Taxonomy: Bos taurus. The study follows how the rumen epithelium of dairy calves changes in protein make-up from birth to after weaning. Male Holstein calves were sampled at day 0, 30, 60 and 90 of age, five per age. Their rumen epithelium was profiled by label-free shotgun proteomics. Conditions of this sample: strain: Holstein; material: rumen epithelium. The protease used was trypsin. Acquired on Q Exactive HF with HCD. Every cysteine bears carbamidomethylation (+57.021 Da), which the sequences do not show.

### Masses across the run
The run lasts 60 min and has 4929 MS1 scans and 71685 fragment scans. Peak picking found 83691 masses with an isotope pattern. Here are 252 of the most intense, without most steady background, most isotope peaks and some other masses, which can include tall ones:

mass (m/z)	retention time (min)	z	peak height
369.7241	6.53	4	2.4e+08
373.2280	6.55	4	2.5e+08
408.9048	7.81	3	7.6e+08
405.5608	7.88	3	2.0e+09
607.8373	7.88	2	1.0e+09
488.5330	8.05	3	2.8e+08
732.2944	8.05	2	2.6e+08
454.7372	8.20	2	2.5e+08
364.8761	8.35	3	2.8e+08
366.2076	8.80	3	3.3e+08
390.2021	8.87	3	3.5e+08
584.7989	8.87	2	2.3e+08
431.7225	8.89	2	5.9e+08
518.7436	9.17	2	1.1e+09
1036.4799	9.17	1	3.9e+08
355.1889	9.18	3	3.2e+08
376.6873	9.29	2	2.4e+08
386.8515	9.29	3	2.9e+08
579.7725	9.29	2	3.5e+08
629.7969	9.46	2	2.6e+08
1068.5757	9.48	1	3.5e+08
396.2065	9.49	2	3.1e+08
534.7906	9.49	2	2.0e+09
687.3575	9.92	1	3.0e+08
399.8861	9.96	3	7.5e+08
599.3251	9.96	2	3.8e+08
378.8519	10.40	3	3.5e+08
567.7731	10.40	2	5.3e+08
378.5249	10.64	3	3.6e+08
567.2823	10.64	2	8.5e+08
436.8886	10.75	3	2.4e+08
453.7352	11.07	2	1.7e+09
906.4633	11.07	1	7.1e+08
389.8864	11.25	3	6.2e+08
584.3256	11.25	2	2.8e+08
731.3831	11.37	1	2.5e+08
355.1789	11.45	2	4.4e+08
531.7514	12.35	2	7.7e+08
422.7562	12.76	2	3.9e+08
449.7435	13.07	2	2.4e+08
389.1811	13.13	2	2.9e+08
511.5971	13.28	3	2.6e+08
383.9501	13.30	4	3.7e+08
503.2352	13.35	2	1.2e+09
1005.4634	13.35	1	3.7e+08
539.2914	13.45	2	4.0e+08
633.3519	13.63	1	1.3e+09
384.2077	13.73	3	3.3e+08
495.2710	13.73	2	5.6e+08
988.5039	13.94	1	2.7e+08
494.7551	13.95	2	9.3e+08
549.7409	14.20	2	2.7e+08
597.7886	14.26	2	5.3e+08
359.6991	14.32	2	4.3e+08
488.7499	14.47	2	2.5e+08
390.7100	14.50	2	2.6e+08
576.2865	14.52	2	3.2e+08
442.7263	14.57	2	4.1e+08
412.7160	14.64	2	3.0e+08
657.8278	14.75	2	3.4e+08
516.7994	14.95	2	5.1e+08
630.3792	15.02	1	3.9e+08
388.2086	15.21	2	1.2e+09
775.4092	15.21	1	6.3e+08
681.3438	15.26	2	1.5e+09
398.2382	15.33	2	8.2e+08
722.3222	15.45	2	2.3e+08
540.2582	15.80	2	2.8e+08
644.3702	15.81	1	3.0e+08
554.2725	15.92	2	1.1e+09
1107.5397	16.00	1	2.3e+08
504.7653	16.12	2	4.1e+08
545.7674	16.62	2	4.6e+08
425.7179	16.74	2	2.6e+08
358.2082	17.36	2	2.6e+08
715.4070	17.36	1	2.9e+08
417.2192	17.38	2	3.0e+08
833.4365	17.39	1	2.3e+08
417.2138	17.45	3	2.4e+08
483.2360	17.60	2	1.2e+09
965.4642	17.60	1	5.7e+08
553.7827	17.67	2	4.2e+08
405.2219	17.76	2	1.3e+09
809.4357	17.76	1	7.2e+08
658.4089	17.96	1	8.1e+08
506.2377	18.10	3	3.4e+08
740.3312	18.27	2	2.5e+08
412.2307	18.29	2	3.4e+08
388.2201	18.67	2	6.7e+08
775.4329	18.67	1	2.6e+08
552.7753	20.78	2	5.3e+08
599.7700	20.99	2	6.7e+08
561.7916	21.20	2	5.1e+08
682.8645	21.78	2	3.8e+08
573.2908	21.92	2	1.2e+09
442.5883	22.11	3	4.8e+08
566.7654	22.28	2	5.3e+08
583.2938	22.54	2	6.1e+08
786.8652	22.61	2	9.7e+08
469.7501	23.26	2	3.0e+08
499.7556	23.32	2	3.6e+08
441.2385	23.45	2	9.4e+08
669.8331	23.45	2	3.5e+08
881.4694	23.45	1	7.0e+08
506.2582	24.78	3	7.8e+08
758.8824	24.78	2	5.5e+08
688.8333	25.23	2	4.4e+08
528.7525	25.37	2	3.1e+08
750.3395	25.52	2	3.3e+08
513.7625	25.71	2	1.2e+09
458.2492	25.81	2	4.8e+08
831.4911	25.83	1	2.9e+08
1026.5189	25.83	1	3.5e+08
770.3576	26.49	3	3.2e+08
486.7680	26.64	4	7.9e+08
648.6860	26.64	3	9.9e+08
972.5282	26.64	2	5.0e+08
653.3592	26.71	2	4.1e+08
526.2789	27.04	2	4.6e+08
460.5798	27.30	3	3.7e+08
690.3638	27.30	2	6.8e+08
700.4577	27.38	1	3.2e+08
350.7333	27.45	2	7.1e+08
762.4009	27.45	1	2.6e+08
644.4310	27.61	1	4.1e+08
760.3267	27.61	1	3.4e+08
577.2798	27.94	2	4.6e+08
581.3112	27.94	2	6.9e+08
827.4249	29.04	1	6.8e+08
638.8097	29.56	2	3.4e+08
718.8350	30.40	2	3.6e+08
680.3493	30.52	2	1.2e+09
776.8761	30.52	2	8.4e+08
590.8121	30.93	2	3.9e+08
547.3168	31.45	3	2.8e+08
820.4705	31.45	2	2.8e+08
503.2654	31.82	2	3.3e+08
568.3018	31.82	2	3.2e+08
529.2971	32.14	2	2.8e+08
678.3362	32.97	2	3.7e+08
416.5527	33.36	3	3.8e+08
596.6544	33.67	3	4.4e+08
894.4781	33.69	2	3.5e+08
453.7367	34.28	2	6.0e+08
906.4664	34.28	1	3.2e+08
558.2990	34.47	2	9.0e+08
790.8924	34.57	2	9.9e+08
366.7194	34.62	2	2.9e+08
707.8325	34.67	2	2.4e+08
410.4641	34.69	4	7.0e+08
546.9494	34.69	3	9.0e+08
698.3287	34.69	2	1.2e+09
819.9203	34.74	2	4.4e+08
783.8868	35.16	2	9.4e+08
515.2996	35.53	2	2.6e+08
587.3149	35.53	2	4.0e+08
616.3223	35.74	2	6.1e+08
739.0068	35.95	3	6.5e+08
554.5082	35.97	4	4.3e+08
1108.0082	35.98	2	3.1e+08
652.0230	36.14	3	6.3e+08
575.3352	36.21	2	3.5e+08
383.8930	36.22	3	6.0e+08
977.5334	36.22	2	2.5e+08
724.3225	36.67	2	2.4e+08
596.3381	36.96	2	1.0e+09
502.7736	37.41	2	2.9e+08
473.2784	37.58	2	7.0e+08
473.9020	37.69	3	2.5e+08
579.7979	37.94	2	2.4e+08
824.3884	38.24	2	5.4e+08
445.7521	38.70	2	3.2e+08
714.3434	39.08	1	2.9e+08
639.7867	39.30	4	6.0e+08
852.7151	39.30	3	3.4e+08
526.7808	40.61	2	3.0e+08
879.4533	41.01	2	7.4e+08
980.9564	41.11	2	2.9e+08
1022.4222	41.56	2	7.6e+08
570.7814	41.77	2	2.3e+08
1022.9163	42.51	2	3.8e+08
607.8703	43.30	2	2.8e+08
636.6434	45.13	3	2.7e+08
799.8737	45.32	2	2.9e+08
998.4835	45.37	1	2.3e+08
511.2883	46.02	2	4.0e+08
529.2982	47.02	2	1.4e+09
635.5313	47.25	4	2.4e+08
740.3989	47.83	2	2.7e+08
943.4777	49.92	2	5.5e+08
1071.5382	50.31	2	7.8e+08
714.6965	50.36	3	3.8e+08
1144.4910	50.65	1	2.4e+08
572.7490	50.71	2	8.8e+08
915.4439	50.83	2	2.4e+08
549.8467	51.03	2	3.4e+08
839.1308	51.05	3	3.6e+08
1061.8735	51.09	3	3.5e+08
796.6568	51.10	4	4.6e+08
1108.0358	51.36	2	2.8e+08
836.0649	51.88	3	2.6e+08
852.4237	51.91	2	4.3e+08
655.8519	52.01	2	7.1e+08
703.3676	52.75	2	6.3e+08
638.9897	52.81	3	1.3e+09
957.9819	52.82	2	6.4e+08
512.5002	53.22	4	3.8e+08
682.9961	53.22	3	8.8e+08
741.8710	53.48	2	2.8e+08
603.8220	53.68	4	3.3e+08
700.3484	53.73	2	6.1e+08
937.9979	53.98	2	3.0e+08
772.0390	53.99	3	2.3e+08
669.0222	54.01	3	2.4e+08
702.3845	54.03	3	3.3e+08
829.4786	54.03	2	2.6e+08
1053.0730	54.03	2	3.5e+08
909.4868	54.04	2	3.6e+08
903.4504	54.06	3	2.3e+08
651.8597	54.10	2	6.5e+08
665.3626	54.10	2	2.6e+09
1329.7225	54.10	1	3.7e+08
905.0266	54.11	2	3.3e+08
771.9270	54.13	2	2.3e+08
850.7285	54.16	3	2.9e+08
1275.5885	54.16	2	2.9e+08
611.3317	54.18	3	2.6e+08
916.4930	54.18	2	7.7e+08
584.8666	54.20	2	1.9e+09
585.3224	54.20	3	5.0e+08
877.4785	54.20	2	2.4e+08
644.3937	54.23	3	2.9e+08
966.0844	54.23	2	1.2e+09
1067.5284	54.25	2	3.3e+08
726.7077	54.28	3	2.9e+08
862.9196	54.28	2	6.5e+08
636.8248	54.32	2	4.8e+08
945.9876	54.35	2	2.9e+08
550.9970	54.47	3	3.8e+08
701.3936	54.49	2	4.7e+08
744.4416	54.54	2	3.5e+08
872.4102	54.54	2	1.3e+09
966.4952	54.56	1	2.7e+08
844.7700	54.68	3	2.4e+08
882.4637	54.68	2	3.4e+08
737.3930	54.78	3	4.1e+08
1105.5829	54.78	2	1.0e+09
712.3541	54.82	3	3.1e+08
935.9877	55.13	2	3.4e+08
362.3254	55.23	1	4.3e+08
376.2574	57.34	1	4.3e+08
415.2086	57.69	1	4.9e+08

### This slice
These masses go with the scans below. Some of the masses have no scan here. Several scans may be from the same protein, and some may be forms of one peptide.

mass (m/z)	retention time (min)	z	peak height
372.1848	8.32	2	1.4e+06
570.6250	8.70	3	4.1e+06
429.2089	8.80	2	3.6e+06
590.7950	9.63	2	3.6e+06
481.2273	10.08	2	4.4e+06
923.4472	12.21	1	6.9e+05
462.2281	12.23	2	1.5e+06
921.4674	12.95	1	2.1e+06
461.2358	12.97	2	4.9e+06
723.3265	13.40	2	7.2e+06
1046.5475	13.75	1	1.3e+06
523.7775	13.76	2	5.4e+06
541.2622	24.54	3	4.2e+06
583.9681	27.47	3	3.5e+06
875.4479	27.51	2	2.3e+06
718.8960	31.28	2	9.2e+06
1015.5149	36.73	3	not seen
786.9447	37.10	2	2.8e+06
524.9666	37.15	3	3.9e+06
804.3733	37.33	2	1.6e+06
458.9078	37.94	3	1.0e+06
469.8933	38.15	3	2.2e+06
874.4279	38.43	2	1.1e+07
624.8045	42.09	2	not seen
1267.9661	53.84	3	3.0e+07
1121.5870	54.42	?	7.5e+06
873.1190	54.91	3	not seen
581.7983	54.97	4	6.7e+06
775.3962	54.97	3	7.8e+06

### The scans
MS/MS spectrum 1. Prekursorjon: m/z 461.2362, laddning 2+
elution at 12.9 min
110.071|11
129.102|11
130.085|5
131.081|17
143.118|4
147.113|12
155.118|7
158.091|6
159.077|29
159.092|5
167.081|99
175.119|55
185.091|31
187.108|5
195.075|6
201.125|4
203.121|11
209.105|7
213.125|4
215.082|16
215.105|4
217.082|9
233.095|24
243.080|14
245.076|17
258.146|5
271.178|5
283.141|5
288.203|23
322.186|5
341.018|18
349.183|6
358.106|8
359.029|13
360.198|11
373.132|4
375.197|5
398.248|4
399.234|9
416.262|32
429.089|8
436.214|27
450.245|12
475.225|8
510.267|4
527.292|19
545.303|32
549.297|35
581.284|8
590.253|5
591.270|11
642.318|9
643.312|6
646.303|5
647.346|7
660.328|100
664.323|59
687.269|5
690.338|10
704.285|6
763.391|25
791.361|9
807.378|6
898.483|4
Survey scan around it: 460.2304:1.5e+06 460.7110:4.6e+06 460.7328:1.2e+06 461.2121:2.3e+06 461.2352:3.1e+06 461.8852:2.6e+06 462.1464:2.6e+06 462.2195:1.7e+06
Ions assigned: 175.119 -> y1+ +R; 349.183 -> y3+ +SS; 436.214 -> y4+ +S; 549.297 -> y5+ +L; 664.323 -> y6+ +D; 763.391 -> y7+ +V; 159.077 -> b2+ +SA; 258.146 -> b3+ +V; 660.328 -> b7+; 158.091 -> y1-NH3+; 646.303 -> y6-H2O+; 642.318 -> b7-H2O+; 131.081 -> a2+
Candidate: SAVDLSSSR [99%]
Protein: Plakophilin-3 (PKP3, Q08DQ0)

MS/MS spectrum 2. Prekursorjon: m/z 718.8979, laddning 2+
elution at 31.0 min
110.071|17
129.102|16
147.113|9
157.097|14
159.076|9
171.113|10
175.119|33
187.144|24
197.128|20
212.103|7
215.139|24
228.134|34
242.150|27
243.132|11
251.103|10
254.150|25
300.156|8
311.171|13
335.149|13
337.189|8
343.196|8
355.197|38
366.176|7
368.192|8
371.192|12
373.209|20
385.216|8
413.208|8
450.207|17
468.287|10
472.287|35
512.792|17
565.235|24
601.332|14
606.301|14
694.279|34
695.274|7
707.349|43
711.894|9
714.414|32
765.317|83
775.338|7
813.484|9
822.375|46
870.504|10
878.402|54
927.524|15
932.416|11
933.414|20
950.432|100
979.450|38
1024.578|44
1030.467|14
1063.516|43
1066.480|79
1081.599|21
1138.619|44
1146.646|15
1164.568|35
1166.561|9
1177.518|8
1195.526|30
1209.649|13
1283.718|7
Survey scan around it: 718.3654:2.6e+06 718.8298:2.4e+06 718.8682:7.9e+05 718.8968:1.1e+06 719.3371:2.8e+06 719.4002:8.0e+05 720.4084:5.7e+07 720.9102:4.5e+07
Ions assigned: 175.119 -> y1+ +R; 472.287 -> y4+ +PVT; 601.332 -> y5+ +E; 714.414 -> y6+ +L; 813.484 -> y7+ +V; 870.504 -> y8+ +G; 927.524 -> y9+ +G; 1024.578 -> y10+ +P; 512.792 -> y10++; 1081.599 -> y11+ +G; 1138.619 -> y12+ +G; 1209.649 -> y13+ +A; 157.097 -> b2+ +GV; 228.134 -> b3+ +A; 606.301 -> b9-H2O+; 129.102 -> a2+; 212.103 -> int. GGP; 311.171 -> int. PGGV
Candidate: GVAAGGPGGVLEPVTR [99%]
Protein: Plakophilin-3 (PKP3, Q08DQ0)
Another precursor seems to contribute: AGLESTLAETECR/2 at m/z 718.84, with 242.150 -> b3+; 335.149 -> y2+; 371.192 -> b4+; 565.235 -> y4+; 694.279 -> y5+; 765.317 -> y6+; 878.402 -> y7+; 979.450 -> y8+; 1066.480 -> y9+; 1195.526 -> y10+

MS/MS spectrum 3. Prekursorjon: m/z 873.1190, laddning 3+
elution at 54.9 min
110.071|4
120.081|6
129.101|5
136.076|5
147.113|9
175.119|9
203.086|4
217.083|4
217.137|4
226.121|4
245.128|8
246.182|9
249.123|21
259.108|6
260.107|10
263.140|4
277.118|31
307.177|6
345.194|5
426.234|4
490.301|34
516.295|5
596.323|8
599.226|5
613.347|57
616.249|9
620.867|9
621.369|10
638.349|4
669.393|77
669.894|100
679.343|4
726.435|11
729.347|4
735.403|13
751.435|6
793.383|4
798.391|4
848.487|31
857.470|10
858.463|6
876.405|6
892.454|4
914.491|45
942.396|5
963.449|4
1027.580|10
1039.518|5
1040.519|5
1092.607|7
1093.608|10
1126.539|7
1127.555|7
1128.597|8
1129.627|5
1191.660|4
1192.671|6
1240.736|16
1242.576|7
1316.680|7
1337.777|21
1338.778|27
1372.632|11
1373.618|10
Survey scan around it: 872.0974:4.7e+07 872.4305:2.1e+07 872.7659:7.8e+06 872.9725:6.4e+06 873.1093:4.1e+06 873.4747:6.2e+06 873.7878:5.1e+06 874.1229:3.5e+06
Ions assigned: 175.119 -> y1+ +R; 516.295 -> y4+ +PMI; 613.347 -> y5+ +P; 307.177 -> y5++; 726.435 -> y6+ +L; 857.470 -> y7+ +M; 914.491 -> y8+ +G; 1027.580 -> y9+ +I; 1316.680 -> y12+ +STT; 217.083 -> b2+ +TD; 616.249 -> b6+; 729.347 -> b7+ +L; 876.405 -> b8+ +F; 963.449 -> b9+ +S; 596.323 -> y5-NH3+; 735.403 -> y14-NH3++; 599.226 -> b6-NH3+; 426.234 -> int. PAGIS; 120.081 -> imm(F)
Candidate: TDEGNVLFSPAGISTTIGMLPPMIR [99%]
Protein: Serpin family B member 13 (SERPINB13, E1BIP8)

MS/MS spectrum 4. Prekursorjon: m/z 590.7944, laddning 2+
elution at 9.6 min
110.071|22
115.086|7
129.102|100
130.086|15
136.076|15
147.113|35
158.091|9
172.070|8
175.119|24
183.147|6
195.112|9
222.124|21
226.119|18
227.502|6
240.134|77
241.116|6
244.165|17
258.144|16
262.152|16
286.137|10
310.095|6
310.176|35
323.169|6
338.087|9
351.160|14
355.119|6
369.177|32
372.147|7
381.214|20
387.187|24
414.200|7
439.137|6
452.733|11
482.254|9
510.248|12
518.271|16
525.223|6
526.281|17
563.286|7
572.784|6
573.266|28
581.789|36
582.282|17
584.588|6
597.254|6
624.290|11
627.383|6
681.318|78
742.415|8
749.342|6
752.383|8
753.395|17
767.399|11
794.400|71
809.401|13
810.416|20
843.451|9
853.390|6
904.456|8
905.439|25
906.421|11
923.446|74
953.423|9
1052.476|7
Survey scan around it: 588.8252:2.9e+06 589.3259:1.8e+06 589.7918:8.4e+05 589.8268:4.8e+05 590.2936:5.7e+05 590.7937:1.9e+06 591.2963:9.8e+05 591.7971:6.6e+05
Ions assigned: 147.113 -> y1+ +K; 310.176 -> y2+ +Y; 381.214 -> y3+ +A; 510.248 -> y4+ +E; 624.290 -> y5+ +N; 681.318 -> y6+ +G; 794.400 -> y7+ +L; 923.446 -> y8+ +E; 526.281 -> y9++ +K; 258.144 -> b2+ +EK; 387.187 -> b3+ +E; 129.102 -> y1-H2O+; 130.086 -> y1-NH3+; 905.439 -> y8-H2O+; 906.421 -> y8-NH3+; 240.134 -> b2-H2O+; 241.116 -> b2-NH3+; 369.177 -> b3-H2O+; 482.254 -> b4-H2O+; 853.390 -> b8-H2O+; 581.789 -> prec-H2O++; 582.282 -> prec-NH3++; 172.070 -> int. GN; 414.200 -> int. ELGN; 136.076 -> imm(Y)
Candidate: EKELGNEAYK [99%]
Protein: Stress-induced-phosphoprotein 1 (STIP1, Q3ZBZ8)

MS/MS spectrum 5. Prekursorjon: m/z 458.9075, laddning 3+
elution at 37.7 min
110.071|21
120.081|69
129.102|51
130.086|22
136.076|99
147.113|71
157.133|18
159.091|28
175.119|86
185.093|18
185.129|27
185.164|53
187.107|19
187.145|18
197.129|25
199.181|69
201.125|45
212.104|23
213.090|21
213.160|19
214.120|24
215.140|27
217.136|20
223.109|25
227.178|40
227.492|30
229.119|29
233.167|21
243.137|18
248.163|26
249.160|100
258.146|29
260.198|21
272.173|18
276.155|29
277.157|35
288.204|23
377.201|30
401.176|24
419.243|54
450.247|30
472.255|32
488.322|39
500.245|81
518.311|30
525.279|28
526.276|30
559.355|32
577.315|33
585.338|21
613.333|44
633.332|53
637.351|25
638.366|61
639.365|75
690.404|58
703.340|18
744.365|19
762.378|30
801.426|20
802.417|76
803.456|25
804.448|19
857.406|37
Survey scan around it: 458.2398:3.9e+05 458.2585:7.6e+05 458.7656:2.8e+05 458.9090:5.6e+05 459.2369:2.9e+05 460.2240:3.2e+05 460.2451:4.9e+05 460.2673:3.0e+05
Ions assigned: 175.119 -> y1+ +R; 288.204 -> y2+ +L; 419.243 -> y3+ +M; 518.311 -> y4+ +V; 633.332 -> y5+ +D; 762.378 -> y6+ +E; 401.176 -> b3+ +DRE; 500.245 -> b4+ +V; 613.333 -> b5+ +I; 857.406 -> b7+ +ED; 744.365 -> y6-H2O+; 585.338 -> a5+
Candidate: DREVIEDVMLR [99%]
Protein: ENDOD1 protein (ENDOD1, A7YY77)

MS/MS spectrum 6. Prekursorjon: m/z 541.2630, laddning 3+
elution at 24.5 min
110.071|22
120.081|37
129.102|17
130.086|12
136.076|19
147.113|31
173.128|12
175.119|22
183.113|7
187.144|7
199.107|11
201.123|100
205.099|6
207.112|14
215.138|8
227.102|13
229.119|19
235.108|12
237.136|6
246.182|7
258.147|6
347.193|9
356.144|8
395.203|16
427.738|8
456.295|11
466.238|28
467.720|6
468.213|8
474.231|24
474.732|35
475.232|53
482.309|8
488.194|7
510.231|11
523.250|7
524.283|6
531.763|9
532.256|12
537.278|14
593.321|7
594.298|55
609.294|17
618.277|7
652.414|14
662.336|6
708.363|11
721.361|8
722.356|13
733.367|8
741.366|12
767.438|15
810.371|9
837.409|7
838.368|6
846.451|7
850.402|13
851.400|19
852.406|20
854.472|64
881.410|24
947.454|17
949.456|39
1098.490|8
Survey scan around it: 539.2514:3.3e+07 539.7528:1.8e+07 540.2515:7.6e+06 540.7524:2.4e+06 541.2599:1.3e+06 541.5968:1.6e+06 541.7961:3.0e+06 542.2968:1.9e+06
Ions assigned: 175.119 -> y1+ +R; 395.203 -> y3+ +GY; 466.238 -> y4+ +A; 537.278 -> y5+ +A; 594.298 -> y6+ +G; 741.366 -> y7+ +F; 1098.490 -> y12+; 618.277 -> y13++ +H; 201.123 -> b2+ +LS; 524.283 -> b5+ +SVH; 810.371 -> b9+; 881.410 -> b10+ +A; 852.406 -> y9-NH3+; 183.113 -> b2-H2O+; 173.128 -> a2+; 110.071 -> imm(H); 120.081 -> imm(F); 136.076 -> imm(Y)
Candidate: LSSVHN[Deamidated]GGGAFGAAGYR [95%]
Protein: Plakophilin-3 (PKP3, Q08DQ0)

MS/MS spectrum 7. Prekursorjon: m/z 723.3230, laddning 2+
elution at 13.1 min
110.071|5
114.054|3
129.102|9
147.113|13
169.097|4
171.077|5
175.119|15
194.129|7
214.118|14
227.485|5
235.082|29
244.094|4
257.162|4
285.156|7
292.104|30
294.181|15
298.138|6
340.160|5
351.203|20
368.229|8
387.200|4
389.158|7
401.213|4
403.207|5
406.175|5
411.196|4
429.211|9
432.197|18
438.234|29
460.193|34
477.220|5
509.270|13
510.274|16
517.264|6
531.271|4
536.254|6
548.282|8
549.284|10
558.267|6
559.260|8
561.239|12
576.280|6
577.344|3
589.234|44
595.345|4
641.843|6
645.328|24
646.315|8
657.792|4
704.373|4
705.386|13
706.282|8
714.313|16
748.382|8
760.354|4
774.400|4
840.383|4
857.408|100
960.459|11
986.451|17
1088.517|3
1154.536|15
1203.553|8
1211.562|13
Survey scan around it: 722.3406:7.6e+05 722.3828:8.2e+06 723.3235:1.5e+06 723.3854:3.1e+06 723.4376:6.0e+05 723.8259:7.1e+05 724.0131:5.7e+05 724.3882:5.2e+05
Ions assigned: 175.119 -> y1+ +R; 645.328 -> y7+; 760.354 -> y8+ +D; 857.408 -> y9+ +P; 429.211 -> y9++; 986.451 -> y10+ +E; 1154.536 -> y12+ +PA; 1211.562 -> y13+ +G; 235.082 -> b2+ +HN[Ammonia-loss]; 292.104 -> b3+ +G; 389.158 -> b4+ +P; 460.193 -> b5+ +A; 589.234 -> b6+ +E; 840.383 -> y9-NH3+; 432.197 -> a5+; 561.239 -> a6+; 714.313 -> prec-H2O++; 169.097 -> int. PA; 244.094 -> int. DGA; 298.138 -> int. PAE; 110.071 -> imm(H)
Candidate: HN[Ammonia-loss]GPAEPDGAAEAAR [75%]
Protein: Plakophilin-3 (PKP3, Q08DQ0), if the peptide is right

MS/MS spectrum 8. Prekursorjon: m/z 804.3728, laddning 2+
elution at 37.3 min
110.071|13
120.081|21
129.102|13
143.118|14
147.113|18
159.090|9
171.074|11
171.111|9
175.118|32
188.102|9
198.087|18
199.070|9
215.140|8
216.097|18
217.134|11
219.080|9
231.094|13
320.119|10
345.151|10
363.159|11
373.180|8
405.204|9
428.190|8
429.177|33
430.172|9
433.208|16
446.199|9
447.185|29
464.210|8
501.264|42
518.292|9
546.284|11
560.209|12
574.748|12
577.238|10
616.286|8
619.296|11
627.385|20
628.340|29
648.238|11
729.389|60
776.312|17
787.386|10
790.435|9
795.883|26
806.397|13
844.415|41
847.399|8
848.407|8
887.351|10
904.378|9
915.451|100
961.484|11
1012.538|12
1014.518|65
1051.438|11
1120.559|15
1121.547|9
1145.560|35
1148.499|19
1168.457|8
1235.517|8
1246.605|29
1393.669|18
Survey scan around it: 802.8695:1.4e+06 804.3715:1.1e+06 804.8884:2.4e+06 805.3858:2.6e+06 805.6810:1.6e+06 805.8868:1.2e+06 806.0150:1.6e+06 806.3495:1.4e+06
Ions assigned: nothing assigned
Candidate: unknown

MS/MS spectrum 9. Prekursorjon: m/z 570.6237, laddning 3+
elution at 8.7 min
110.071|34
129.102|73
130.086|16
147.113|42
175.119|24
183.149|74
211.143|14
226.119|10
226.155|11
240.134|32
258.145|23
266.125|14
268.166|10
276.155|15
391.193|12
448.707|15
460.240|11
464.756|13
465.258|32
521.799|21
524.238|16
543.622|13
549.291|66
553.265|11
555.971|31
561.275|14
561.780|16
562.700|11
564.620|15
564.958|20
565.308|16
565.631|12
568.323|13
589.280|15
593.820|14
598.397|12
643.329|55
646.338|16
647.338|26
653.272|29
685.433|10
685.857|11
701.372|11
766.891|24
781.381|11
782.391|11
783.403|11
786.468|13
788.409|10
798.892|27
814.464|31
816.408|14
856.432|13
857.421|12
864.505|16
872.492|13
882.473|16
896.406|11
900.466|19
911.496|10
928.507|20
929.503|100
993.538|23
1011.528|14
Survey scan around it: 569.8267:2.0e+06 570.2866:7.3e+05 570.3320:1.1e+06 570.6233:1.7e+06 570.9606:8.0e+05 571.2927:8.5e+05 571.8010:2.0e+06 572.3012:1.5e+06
Ions assigned: 147.113 -> y1+ +K; 524.238 -> y4+ +TEM[Oxidation]; 816.408 -> b8+; 593.820 -> b11++ +KIE; 782.391 -> b14++ +TEM[Oxidation]; 129.102 -> y1-H2O+; 130.086 -> y1-NH3+; 460.240 -> y4-CH4SO+; 589.280 -> y5-CH4SO+; 646.338 -> y11-H2O++; 549.291 -> prec-CH4SO+++; 564.620 -> prec-H2O+++; 564.958 -> prec-H2O+++ 13C
Candidate: DALTAEKSKIETEM[Oxidation]K [35%]
Protein: Calcyclin-binding protein (CACYBP, Q3T168), if the peptide is right

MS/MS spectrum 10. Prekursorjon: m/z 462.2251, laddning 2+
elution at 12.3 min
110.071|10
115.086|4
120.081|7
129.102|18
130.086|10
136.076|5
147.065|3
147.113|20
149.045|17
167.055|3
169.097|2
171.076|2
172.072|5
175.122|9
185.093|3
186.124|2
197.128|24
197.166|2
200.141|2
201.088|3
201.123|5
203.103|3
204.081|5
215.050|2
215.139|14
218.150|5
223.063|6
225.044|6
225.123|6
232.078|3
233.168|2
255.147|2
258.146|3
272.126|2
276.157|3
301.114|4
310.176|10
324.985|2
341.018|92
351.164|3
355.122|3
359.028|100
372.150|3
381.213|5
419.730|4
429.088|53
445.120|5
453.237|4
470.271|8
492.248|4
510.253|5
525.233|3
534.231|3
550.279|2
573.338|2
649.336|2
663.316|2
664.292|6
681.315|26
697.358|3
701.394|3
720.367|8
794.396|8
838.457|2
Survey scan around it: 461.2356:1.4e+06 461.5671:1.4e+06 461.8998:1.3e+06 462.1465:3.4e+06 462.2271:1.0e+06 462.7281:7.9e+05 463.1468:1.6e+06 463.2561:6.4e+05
Relative to scan 4, this peptide measures about 257.14 Da lighter. The peaks in common include that scan's y1+, y2+, y3+, y4+, y6+ and y7+.
Ions assigned: 147.113 -> y1+ +K; 310.176 -> y2+ +Y; 381.213 -> y3+ +A; 510.253 -> y4+ +E; 681.315 -> y6+ +GN; 794.396 -> y7+ +L; 129.102 -> y1-H2O+; 130.086 -> y1-NH3+; 492.248 -> y4-H2O+; 663.316 -> y6-H2O+; 664.292 -> y6-NH3+; 225.123 -> b2-H2O+; 525.233 -> b5-H2O+; 215.139 -> a2+; 301.114 -> int. GNE; 372.150 -> int. GNEA; 136.076 -> imm(Y)
Candidate: ELGNEAYK [99%]
Protein: Stress-induced-phosphoprotein 1 (STIP1, Q3ZBZ8)

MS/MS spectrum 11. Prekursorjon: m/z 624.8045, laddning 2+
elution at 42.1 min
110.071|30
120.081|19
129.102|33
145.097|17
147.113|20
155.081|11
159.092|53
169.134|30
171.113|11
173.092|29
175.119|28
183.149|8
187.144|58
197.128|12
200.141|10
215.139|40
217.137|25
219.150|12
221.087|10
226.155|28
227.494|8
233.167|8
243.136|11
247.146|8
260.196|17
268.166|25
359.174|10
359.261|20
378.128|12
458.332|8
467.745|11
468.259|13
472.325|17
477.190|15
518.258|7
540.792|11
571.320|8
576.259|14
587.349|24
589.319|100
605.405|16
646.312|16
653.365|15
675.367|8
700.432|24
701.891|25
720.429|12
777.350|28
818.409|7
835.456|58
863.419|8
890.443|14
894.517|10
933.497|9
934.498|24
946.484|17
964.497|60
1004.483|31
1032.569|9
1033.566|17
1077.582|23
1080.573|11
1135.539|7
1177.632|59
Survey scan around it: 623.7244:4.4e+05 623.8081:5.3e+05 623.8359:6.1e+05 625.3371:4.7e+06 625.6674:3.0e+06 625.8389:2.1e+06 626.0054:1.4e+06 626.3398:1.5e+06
Ions assigned: 175.119 -> y1+ +R; 518.258 -> y4+ +DVE; 646.312 -> y5+ +Q; 777.350 -> y6+ +M; 890.443 -> y7+ +L; 1004.483 -> y8+ +N; 1135.539 -> y9+ +M; 359.174 -> b3+ +LMN; 217.137 -> a2+
Candidate: LMNLMQDVER [90%]
Protein: Procollagen galactosyltransferase 1 (COLGALT1, A5PK45)
Another precursor seems to contribute: LGWDPKPGEGHLDALLR/3 at m/z 625.33, with 171.113 -> b2+; 472.325 -> y4+; 587.349 -> y5+; 700.432 -> y6+; 894.517 -> y8+; 1080.573 -> y10+; 1177.632 -> y11+

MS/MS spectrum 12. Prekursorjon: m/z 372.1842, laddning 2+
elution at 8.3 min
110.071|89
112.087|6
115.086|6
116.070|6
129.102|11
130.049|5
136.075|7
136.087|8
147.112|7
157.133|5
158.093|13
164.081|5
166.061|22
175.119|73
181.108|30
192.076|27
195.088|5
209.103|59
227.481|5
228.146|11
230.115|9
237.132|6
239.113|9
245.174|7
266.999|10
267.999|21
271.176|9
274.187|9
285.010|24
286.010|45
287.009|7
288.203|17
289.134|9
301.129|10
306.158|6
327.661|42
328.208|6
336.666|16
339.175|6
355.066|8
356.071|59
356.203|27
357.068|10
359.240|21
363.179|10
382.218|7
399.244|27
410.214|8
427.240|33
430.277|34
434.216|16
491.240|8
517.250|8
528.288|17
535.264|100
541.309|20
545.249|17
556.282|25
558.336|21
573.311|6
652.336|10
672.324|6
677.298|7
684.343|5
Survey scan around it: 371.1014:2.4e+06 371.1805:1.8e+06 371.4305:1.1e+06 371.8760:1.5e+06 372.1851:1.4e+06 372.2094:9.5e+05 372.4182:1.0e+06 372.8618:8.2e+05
Ions assigned: 175.119 -> y1+ +R; 306.158 -> y2+ +M; 434.216 -> y4+ +GA; 535.264 -> y5+ +T; 209.103 -> b2+ +HA; 158.093 -> y1-NH3+; 289.134 -> y2-NH3+; 517.250 -> y5-H2O+; 181.108 -> a2+; 363.179 -> prec-H2O++; 230.115 -> int. ATG; 110.071 -> imm(H); 112.087 -> imm(R-NH3)
Candidate: HATGAMR [60%]; else AHTGAMR [25%]
Protein: Plakophilin-3 (PKP3, Q08DQ0), if the peptide is right

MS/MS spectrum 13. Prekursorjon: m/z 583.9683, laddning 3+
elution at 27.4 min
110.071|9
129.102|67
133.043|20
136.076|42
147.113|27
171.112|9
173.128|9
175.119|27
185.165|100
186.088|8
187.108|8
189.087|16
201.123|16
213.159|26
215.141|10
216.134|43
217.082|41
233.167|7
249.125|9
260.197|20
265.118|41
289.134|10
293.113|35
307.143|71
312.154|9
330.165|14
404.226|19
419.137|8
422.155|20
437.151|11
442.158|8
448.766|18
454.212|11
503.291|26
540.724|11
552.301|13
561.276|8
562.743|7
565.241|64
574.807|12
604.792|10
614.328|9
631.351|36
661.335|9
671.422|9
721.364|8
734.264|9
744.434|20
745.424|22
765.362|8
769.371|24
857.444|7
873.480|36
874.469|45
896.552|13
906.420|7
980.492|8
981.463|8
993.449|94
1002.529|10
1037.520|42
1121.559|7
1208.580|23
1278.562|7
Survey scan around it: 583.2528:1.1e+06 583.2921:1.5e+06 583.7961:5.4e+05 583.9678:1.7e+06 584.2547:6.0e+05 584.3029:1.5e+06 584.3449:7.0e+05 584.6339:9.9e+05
Ions assigned: 147.113 -> y1+ +K; 260.197 -> y2+ +L; 552.301 -> y4+ +YE; 993.449 -> y8+; 561.276 -> y9++ +K; 1208.580 -> y10+ +S; 604.792 -> y10++; 661.335 -> y11++ +I; 769.371 -> y13++ +SE; 213.159 -> b2+ +VL; 129.102 -> y1-H2O+; 185.165 -> a2+; 312.154 -> int. LSE-H2O; 330.165 -> int. LSE; 442.158 -> int. PNDD; 734.264 -> int. PNDDYE; 136.076 -> imm(Y)
Candidate: VLSEISKPNDDYELK [99%]
Protein: Serpin family B member 13 (SERPINB13, E1BIP8)
Another precursor seems to contribute: YEELQVTAGR/2 at m/z 583.29, with 175.119 -> y1+; 293.113 -> b2+; 404.226 -> y4+; 422.155 -> b3+; 503.291 -> y5+; 631.351 -> y6+; 744.434 -> y7+; 873.480 -> y8+

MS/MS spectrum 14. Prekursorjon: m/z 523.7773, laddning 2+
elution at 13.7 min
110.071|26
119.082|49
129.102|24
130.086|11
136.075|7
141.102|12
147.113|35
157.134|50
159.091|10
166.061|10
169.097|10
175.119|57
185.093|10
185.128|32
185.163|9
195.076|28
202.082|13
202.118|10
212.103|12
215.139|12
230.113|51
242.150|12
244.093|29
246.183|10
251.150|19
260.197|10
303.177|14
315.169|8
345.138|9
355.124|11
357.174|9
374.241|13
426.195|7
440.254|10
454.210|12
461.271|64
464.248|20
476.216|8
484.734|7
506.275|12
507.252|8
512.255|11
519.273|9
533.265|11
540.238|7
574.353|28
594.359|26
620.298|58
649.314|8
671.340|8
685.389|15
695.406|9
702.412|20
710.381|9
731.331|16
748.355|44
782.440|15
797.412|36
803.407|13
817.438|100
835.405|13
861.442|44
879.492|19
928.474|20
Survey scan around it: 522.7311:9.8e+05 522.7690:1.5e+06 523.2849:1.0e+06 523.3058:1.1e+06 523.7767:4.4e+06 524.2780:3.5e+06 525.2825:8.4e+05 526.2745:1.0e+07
Ions assigned: 147.113 -> y1+ +K; 260.197 -> y2+ +I; 374.241 -> y3+ +N; 461.271 -> y4+ +S; 574.353 -> y5+ +I; 702.412 -> y6+ +Q; 817.438 -> y7+ +D; 230.113 -> b2+ +TQ; 345.138 -> b3+ +D; 129.102 -> y1-H2O+; 130.086 -> y1-NH3+; 685.389 -> y6-NH3+; 928.474 -> y8-NH3+; 464.248 -> y8-H2O++; 212.103 -> b2-H2O+; 202.118 -> a2+; 357.174 -> int. DQI
Candidate: TQDQISNIK [99%]
Protein: LIM and SH3 domain protein 1 (LASP1, Q3B7M5)

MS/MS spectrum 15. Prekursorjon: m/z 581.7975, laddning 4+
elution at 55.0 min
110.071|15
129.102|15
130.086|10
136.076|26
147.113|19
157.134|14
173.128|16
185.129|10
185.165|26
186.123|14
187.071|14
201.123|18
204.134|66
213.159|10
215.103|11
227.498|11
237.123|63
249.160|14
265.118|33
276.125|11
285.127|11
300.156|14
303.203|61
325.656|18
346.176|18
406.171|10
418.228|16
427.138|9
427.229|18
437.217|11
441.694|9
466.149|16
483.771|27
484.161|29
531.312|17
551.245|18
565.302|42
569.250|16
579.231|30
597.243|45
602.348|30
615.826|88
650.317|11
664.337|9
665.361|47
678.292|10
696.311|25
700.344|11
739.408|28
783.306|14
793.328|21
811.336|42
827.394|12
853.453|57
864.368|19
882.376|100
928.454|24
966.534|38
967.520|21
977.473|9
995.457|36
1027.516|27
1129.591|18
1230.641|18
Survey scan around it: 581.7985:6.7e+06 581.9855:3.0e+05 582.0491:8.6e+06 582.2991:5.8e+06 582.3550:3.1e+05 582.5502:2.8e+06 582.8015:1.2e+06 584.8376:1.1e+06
Ions assigned: 147.113 -> y1+ +K; 204.134 -> y2+ +G; 303.203 -> y3+ +V; 418.228 -> y4+ +D; 531.312 -> y5+ +L; 602.348 -> y6+ +A; 739.408 -> y7+ +H; 853.453 -> y8+ +N; 427.229 -> y8++; 966.534 -> y9+ +I; 483.771 -> y9++; 1129.591 -> y10+ +Y; 565.302 -> y10++; 1230.641 -> y11+ +T; 615.826 -> y11++; 665.361 -> y12++ +V; 427.138 -> b3+ +ECH; 484.161 -> b4+ +G; 597.243 -> b5+ +L; 696.311 -> b6+ +V; 811.336 -> b7+ +D; 406.171 -> b7++; 882.376 -> b8+ +A; 441.694 -> b8++; 995.457 -> b9+ +L; 129.102 -> y1-H2O+; 130.086 -> y1-NH3+; 186.123 -> y2-H2O+; 466.149 -> b4-H2O+; 579.231 -> b5-H2O+; 793.328 -> b7-H2O+; 864.368 -> b8-H2O+; 569.250 -> a5+; 157.134 -> int. AL-CO; 173.128 -> int. VT-CO; 185.129 -> int. AL; 185.165 -> int. LV-CO; 187.071 -> int. DA; 201.123 -> int. VT; 213.159 -> int. LV; 215.103 -> int. VD; 237.123 -> int. TY-CO; 265.118 -> int. TY; 300.156 -> int. DAL; 437.217 -> int. HALD; 110.071 -> imm(H); 136.076 -> imm(Y)
Candidate: ECHGLVDALVTYINHALDVGK [99%]
Protein: Plakophilin-3 (PKP3, Q08DQ0)

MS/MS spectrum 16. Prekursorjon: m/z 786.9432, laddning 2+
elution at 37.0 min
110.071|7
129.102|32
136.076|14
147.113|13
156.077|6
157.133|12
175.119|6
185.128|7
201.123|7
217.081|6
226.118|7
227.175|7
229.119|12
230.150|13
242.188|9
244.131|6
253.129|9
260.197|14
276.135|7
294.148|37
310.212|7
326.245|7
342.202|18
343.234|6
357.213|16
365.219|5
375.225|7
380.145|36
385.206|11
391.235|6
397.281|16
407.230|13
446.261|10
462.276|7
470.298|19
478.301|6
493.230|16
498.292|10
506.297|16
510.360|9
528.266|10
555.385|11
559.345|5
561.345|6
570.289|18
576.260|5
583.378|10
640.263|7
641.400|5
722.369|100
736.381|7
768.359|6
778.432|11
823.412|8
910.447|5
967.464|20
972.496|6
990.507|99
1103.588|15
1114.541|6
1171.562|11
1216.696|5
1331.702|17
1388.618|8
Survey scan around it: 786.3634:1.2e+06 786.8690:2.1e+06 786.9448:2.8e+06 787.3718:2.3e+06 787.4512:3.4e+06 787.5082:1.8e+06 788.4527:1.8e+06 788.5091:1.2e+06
Ions assigned: 147.113 -> y1+ +K; 260.197 -> y2+ +I; 778.432 -> y8+; 990.507 -> y10+ +PD; 1103.588 -> y11+ +L; 1216.696 -> y12+ +L; 1331.702 -> y13+ +D; 242.188 -> b2+ +IK; 357.213 -> b3+ +D; 470.298 -> b4+ +L; 583.378 -> b5+ +L; 129.102 -> y1-H2O+; 972.496 -> y10-H2O+; 555.385 -> a5+; 342.202 -> int. DLL
Candidate: IKDLLPDGSLSSSIK [99%]
Protein: Serpin family B member 13 (SERPINB13, E1BIP8)

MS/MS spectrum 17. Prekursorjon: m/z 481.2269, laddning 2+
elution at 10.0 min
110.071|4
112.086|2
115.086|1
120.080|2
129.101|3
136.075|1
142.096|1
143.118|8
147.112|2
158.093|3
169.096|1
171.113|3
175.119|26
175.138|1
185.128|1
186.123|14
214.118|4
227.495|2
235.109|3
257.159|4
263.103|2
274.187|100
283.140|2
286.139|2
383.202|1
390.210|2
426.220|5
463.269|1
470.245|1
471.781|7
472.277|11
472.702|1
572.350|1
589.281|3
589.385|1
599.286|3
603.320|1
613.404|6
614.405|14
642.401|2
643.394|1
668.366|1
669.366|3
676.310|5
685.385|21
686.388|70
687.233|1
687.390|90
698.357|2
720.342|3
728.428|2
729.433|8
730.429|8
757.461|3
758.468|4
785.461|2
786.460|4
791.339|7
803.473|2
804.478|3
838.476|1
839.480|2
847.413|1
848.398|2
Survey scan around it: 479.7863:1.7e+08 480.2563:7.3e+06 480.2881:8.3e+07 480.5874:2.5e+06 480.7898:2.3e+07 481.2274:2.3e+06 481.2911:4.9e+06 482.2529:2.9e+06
Ions assigned: 175.119 -> y1+ +R; 426.220 -> y4+ +GGH; 589.281 -> y5+ +Y; 676.310 -> y6+ +S; 791.339 -> y7+ +D; 171.113 -> b2+ +GL; 286.139 -> b3+ +D; 158.093 -> y1-NH3+; 143.118 -> a2+; 110.071 -> imm(H); 112.086 -> imm(R-NH3); 136.075 -> imm(Y)
Candidate: GLDSYGGHR [90%]
Protein: Plakophilin-3 (PKP3, Q08DQ0)

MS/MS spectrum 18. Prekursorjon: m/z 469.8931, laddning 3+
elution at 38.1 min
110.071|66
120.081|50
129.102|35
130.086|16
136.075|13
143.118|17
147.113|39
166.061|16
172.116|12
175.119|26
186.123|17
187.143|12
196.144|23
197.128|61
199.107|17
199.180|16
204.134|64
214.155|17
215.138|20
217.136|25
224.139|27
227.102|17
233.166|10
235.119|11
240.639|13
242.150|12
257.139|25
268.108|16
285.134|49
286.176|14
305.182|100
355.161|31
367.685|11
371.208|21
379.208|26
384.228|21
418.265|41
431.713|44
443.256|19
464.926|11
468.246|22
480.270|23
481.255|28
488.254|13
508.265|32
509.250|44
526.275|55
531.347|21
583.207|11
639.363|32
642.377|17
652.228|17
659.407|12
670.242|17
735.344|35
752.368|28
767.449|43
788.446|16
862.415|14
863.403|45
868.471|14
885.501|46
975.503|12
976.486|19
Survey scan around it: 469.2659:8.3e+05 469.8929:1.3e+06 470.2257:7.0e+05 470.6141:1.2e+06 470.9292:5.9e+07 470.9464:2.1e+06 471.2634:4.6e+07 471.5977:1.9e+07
Ions assigned: 175.119 -> y1+ +R; 379.208 -> y3+ +FG; 526.275 -> y4+ +F; 639.363 -> y5+ +L; 583.207 -> b5+; 670.242 -> b6+ +S; 508.265 -> y4-H2O+; 509.250 -> y4-NH3+; 652.228 -> b6-H2O+; 110.071 -> imm(H); 120.081 -> imm(F)
Candidate: HNESDSVLFFGR [99%]
Protein: Serpin family B member 13 (SERPINB13, E1BIP8)

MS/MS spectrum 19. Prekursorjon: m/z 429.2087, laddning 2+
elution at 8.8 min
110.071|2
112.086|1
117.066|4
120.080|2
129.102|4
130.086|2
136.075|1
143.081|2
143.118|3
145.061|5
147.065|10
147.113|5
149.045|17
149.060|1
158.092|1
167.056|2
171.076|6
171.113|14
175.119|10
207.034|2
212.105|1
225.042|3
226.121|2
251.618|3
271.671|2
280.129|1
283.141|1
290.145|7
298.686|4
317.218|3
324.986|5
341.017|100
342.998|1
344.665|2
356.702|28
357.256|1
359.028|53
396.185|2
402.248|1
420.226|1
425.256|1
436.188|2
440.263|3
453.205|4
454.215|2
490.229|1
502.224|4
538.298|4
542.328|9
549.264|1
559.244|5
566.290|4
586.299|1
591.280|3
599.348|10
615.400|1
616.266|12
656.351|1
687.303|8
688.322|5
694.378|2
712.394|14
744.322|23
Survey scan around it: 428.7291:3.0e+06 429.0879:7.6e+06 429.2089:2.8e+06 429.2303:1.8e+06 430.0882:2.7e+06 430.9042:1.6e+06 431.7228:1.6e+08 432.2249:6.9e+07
Ions assigned: 175.119 -> y1+ +R; 290.145 -> y2+ +D; 502.224 -> y4+ +PD; 251.618 -> y4++; 559.244 -> y5+ +G; 280.129 -> y5++; 616.266 -> y6+ +G; 687.303 -> y7+ +A; 744.322 -> y8+ +G; 171.113 -> b2+ +LG; 158.092 -> y1-NH3+; 143.118 -> a2+; 283.141 -> int. AGGP; 112.086 -> imm(R-NH3)
Candidate: LGAGGPDDR [99%]
Protein: Plakophilin-3 (PKP3, Q08DQ0)

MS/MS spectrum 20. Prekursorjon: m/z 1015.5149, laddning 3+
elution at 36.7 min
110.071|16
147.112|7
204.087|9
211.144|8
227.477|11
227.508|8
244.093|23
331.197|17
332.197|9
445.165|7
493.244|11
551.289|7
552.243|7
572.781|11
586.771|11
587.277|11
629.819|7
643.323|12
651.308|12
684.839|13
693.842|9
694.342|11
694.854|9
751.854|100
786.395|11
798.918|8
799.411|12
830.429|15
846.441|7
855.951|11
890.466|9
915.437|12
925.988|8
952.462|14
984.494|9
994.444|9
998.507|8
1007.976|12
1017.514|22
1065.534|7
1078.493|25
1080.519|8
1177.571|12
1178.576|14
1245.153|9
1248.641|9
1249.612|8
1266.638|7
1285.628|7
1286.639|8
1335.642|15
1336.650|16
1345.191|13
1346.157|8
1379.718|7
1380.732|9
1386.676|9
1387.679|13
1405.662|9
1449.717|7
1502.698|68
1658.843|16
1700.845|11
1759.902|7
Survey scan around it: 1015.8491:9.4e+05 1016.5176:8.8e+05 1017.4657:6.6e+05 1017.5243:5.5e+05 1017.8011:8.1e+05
Ions assigned: 147.112 -> y1+ +K; 493.244 -> y4+ +SCV; 786.395 -> y7+ +GHV; 915.437 -> y8+ +E; 1078.493 -> y9+ +Y; 1177.571 -> y10+ +V; 1335.642 -> y12+ +SA; 1658.843 -> y15+ +PLL; 1759.902 -> y16+ +T; 244.093 -> b3+ +GAD; 586.771 -> b11++; 1285.628 -> b12+ +I; 643.323 -> b12++; 1386.676 -> b13+ +T; 693.842 -> b13++; 798.918 -> b15++ +PL; 1065.534 -> b20++; 1449.717 -> b27++; 684.839 -> b13-H2O++; 846.441 -> b16-H2O++; 890.466 -> b17-NH3++; 925.988 -> b18-NH3++; 110.071 -> imm(H); 587.277 -> b11++ 13C; 694.342 -> b13++ 13C; 1178.576 -> y10+ 13C; 1286.639 -> b12+ 13C; 1336.650 -> y12+ 13C; 1387.679 -> b13+ 13C
Candidate: GADINAP[Oxidation]DKHHITPLLSAVYEGHVSCVK [35%]
Protein: Myotrophin (MTPN, Q3T0F7), if the peptide is right

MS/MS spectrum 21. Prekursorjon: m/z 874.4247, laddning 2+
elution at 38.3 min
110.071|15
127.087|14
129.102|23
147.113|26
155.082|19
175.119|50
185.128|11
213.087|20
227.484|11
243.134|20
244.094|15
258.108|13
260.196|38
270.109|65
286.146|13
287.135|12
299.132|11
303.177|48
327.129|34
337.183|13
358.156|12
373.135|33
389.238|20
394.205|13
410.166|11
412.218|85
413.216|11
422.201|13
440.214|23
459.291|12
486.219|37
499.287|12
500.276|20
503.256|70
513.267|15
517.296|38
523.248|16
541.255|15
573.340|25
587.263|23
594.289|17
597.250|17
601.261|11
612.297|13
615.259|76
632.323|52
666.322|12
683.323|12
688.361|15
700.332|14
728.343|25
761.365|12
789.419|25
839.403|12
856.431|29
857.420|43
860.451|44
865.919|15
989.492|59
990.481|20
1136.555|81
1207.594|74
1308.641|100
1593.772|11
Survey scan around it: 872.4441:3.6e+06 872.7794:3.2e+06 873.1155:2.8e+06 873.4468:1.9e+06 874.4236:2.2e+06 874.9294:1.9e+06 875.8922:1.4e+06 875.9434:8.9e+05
Ions assigned: 147.113 -> y1+ +K; 260.196 -> y2+ +I; 459.291 -> y4+ +QA; 573.340 -> y5+ +N; 688.361 -> y6+ +D; 860.451 -> y8+ +AT; 989.492 -> y9+ +E; 1136.555 -> y10+ +F; 1207.594 -> y11+ +A; 1308.641 -> y12+ +T; 1593.772 -> y15+ +DGL; 155.082 -> b2+ +GP; 270.109 -> b3+ +D; 327.129 -> b4+ +G; 440.214 -> b5+ +L; 612.297 -> b7+ +TA; 129.102 -> y1-H2O+; 422.201 -> b5-H2O+; 523.248 -> b6-H2O+; 594.289 -> b7-H2O+; 127.087 -> a2+; 412.218 -> a5+; 865.919 -> prec-NH3++; 185.128 -> int. AI; 213.087 -> int. PD
Candidate: GPDGLTAFEATDNQAIK [99%]
Protein: Myotrophin (MTPN, Q3T0F7)

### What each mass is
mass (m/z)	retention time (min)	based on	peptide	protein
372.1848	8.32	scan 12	HATGAMR (uncertain)	PKP3, if the peptide is right
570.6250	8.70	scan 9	DALTAEKSKIETEM[Oxidation]K (only a guess)	CACYBP, if the peptide is right
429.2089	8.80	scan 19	LGAGGPDDR	PKP3
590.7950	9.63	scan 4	EKELGNEAYK	STIP1
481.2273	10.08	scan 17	GLDSYGGHR	PKP3
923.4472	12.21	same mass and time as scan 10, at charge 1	ELGNEAYK	STIP1
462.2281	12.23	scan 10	ELGNEAYK	STIP1
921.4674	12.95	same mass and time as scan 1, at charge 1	SAVDLSSSR	PKP3
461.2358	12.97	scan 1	SAVDLSSSR	PKP3
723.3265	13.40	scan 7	HN[Ammonia-loss]GPAEPDGAAEAAR (uncertain)	PKP3, if the peptide is right
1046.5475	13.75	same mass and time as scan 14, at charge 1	TQDQISNIK	LASP1
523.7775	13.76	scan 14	TQDQISNIK	LASP1
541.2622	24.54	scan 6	LSSVHN[Deamidated]GGGAFGAAGYR	PKP3
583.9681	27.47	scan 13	VLSEISKPNDDYELK	SERPINB13
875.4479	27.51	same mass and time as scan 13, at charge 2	VLSEISKPNDDYELK	SERPINB13
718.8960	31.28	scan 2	GVAAGGPGGVLEPVTR	PKP3
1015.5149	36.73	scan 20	GADINAP[Oxidation]DKHHITPLLSAVYEGHVSCVK (only a guess)	MTPN, if the peptide is right
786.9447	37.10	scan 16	IKDLLPDGSLSSSIK	SERPINB13
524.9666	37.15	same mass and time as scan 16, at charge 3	IKDLLPDGSLSSSIK	SERPINB13
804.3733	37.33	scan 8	not assigned	-
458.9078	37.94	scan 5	DREVIEDVMLR	ENDOD1
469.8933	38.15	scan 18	HNESDSVLFFGR	SERPINB13
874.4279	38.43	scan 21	GPDGLTAFEATDNQAIK	MTPN
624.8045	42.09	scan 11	LMNLMQDVER	COLGALT1
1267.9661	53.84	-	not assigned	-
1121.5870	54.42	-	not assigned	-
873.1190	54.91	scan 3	TDEGNVLFSPAGISTTIGMLPPMIR	SERPINB13
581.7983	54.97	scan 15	ECHGLVDALVTYINHALDVGK	PKP3
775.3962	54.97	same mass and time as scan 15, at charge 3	ECHGLVDALVTYINHALDVGK	PKP3

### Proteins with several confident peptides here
- Scans 1, 2, 6, 15, 17 and 19: 6 peptides of Plakophilin-3 (PKP3, Q08DQ0). These scans cover residues 122-130, 132-148, 185-193, 261-276, 296-304 and 495-515 of its 793 residues. Scans 7 and 12 may belong here too.
- Scans 3, 13, 16 and 18: 4 peptides of Serpin family B member 13 (SERPINB13, E1BIP8). These scans cover residues 43-67, 90-104, 161-175 and 369-380 of its 384 residues.
- Scans 4 and 10: 2 peptides of Stress-induced-phosphoprotein 1 (STIP1, Q3ZBZ8). These scans cover residues 228-237 of its 543 residues.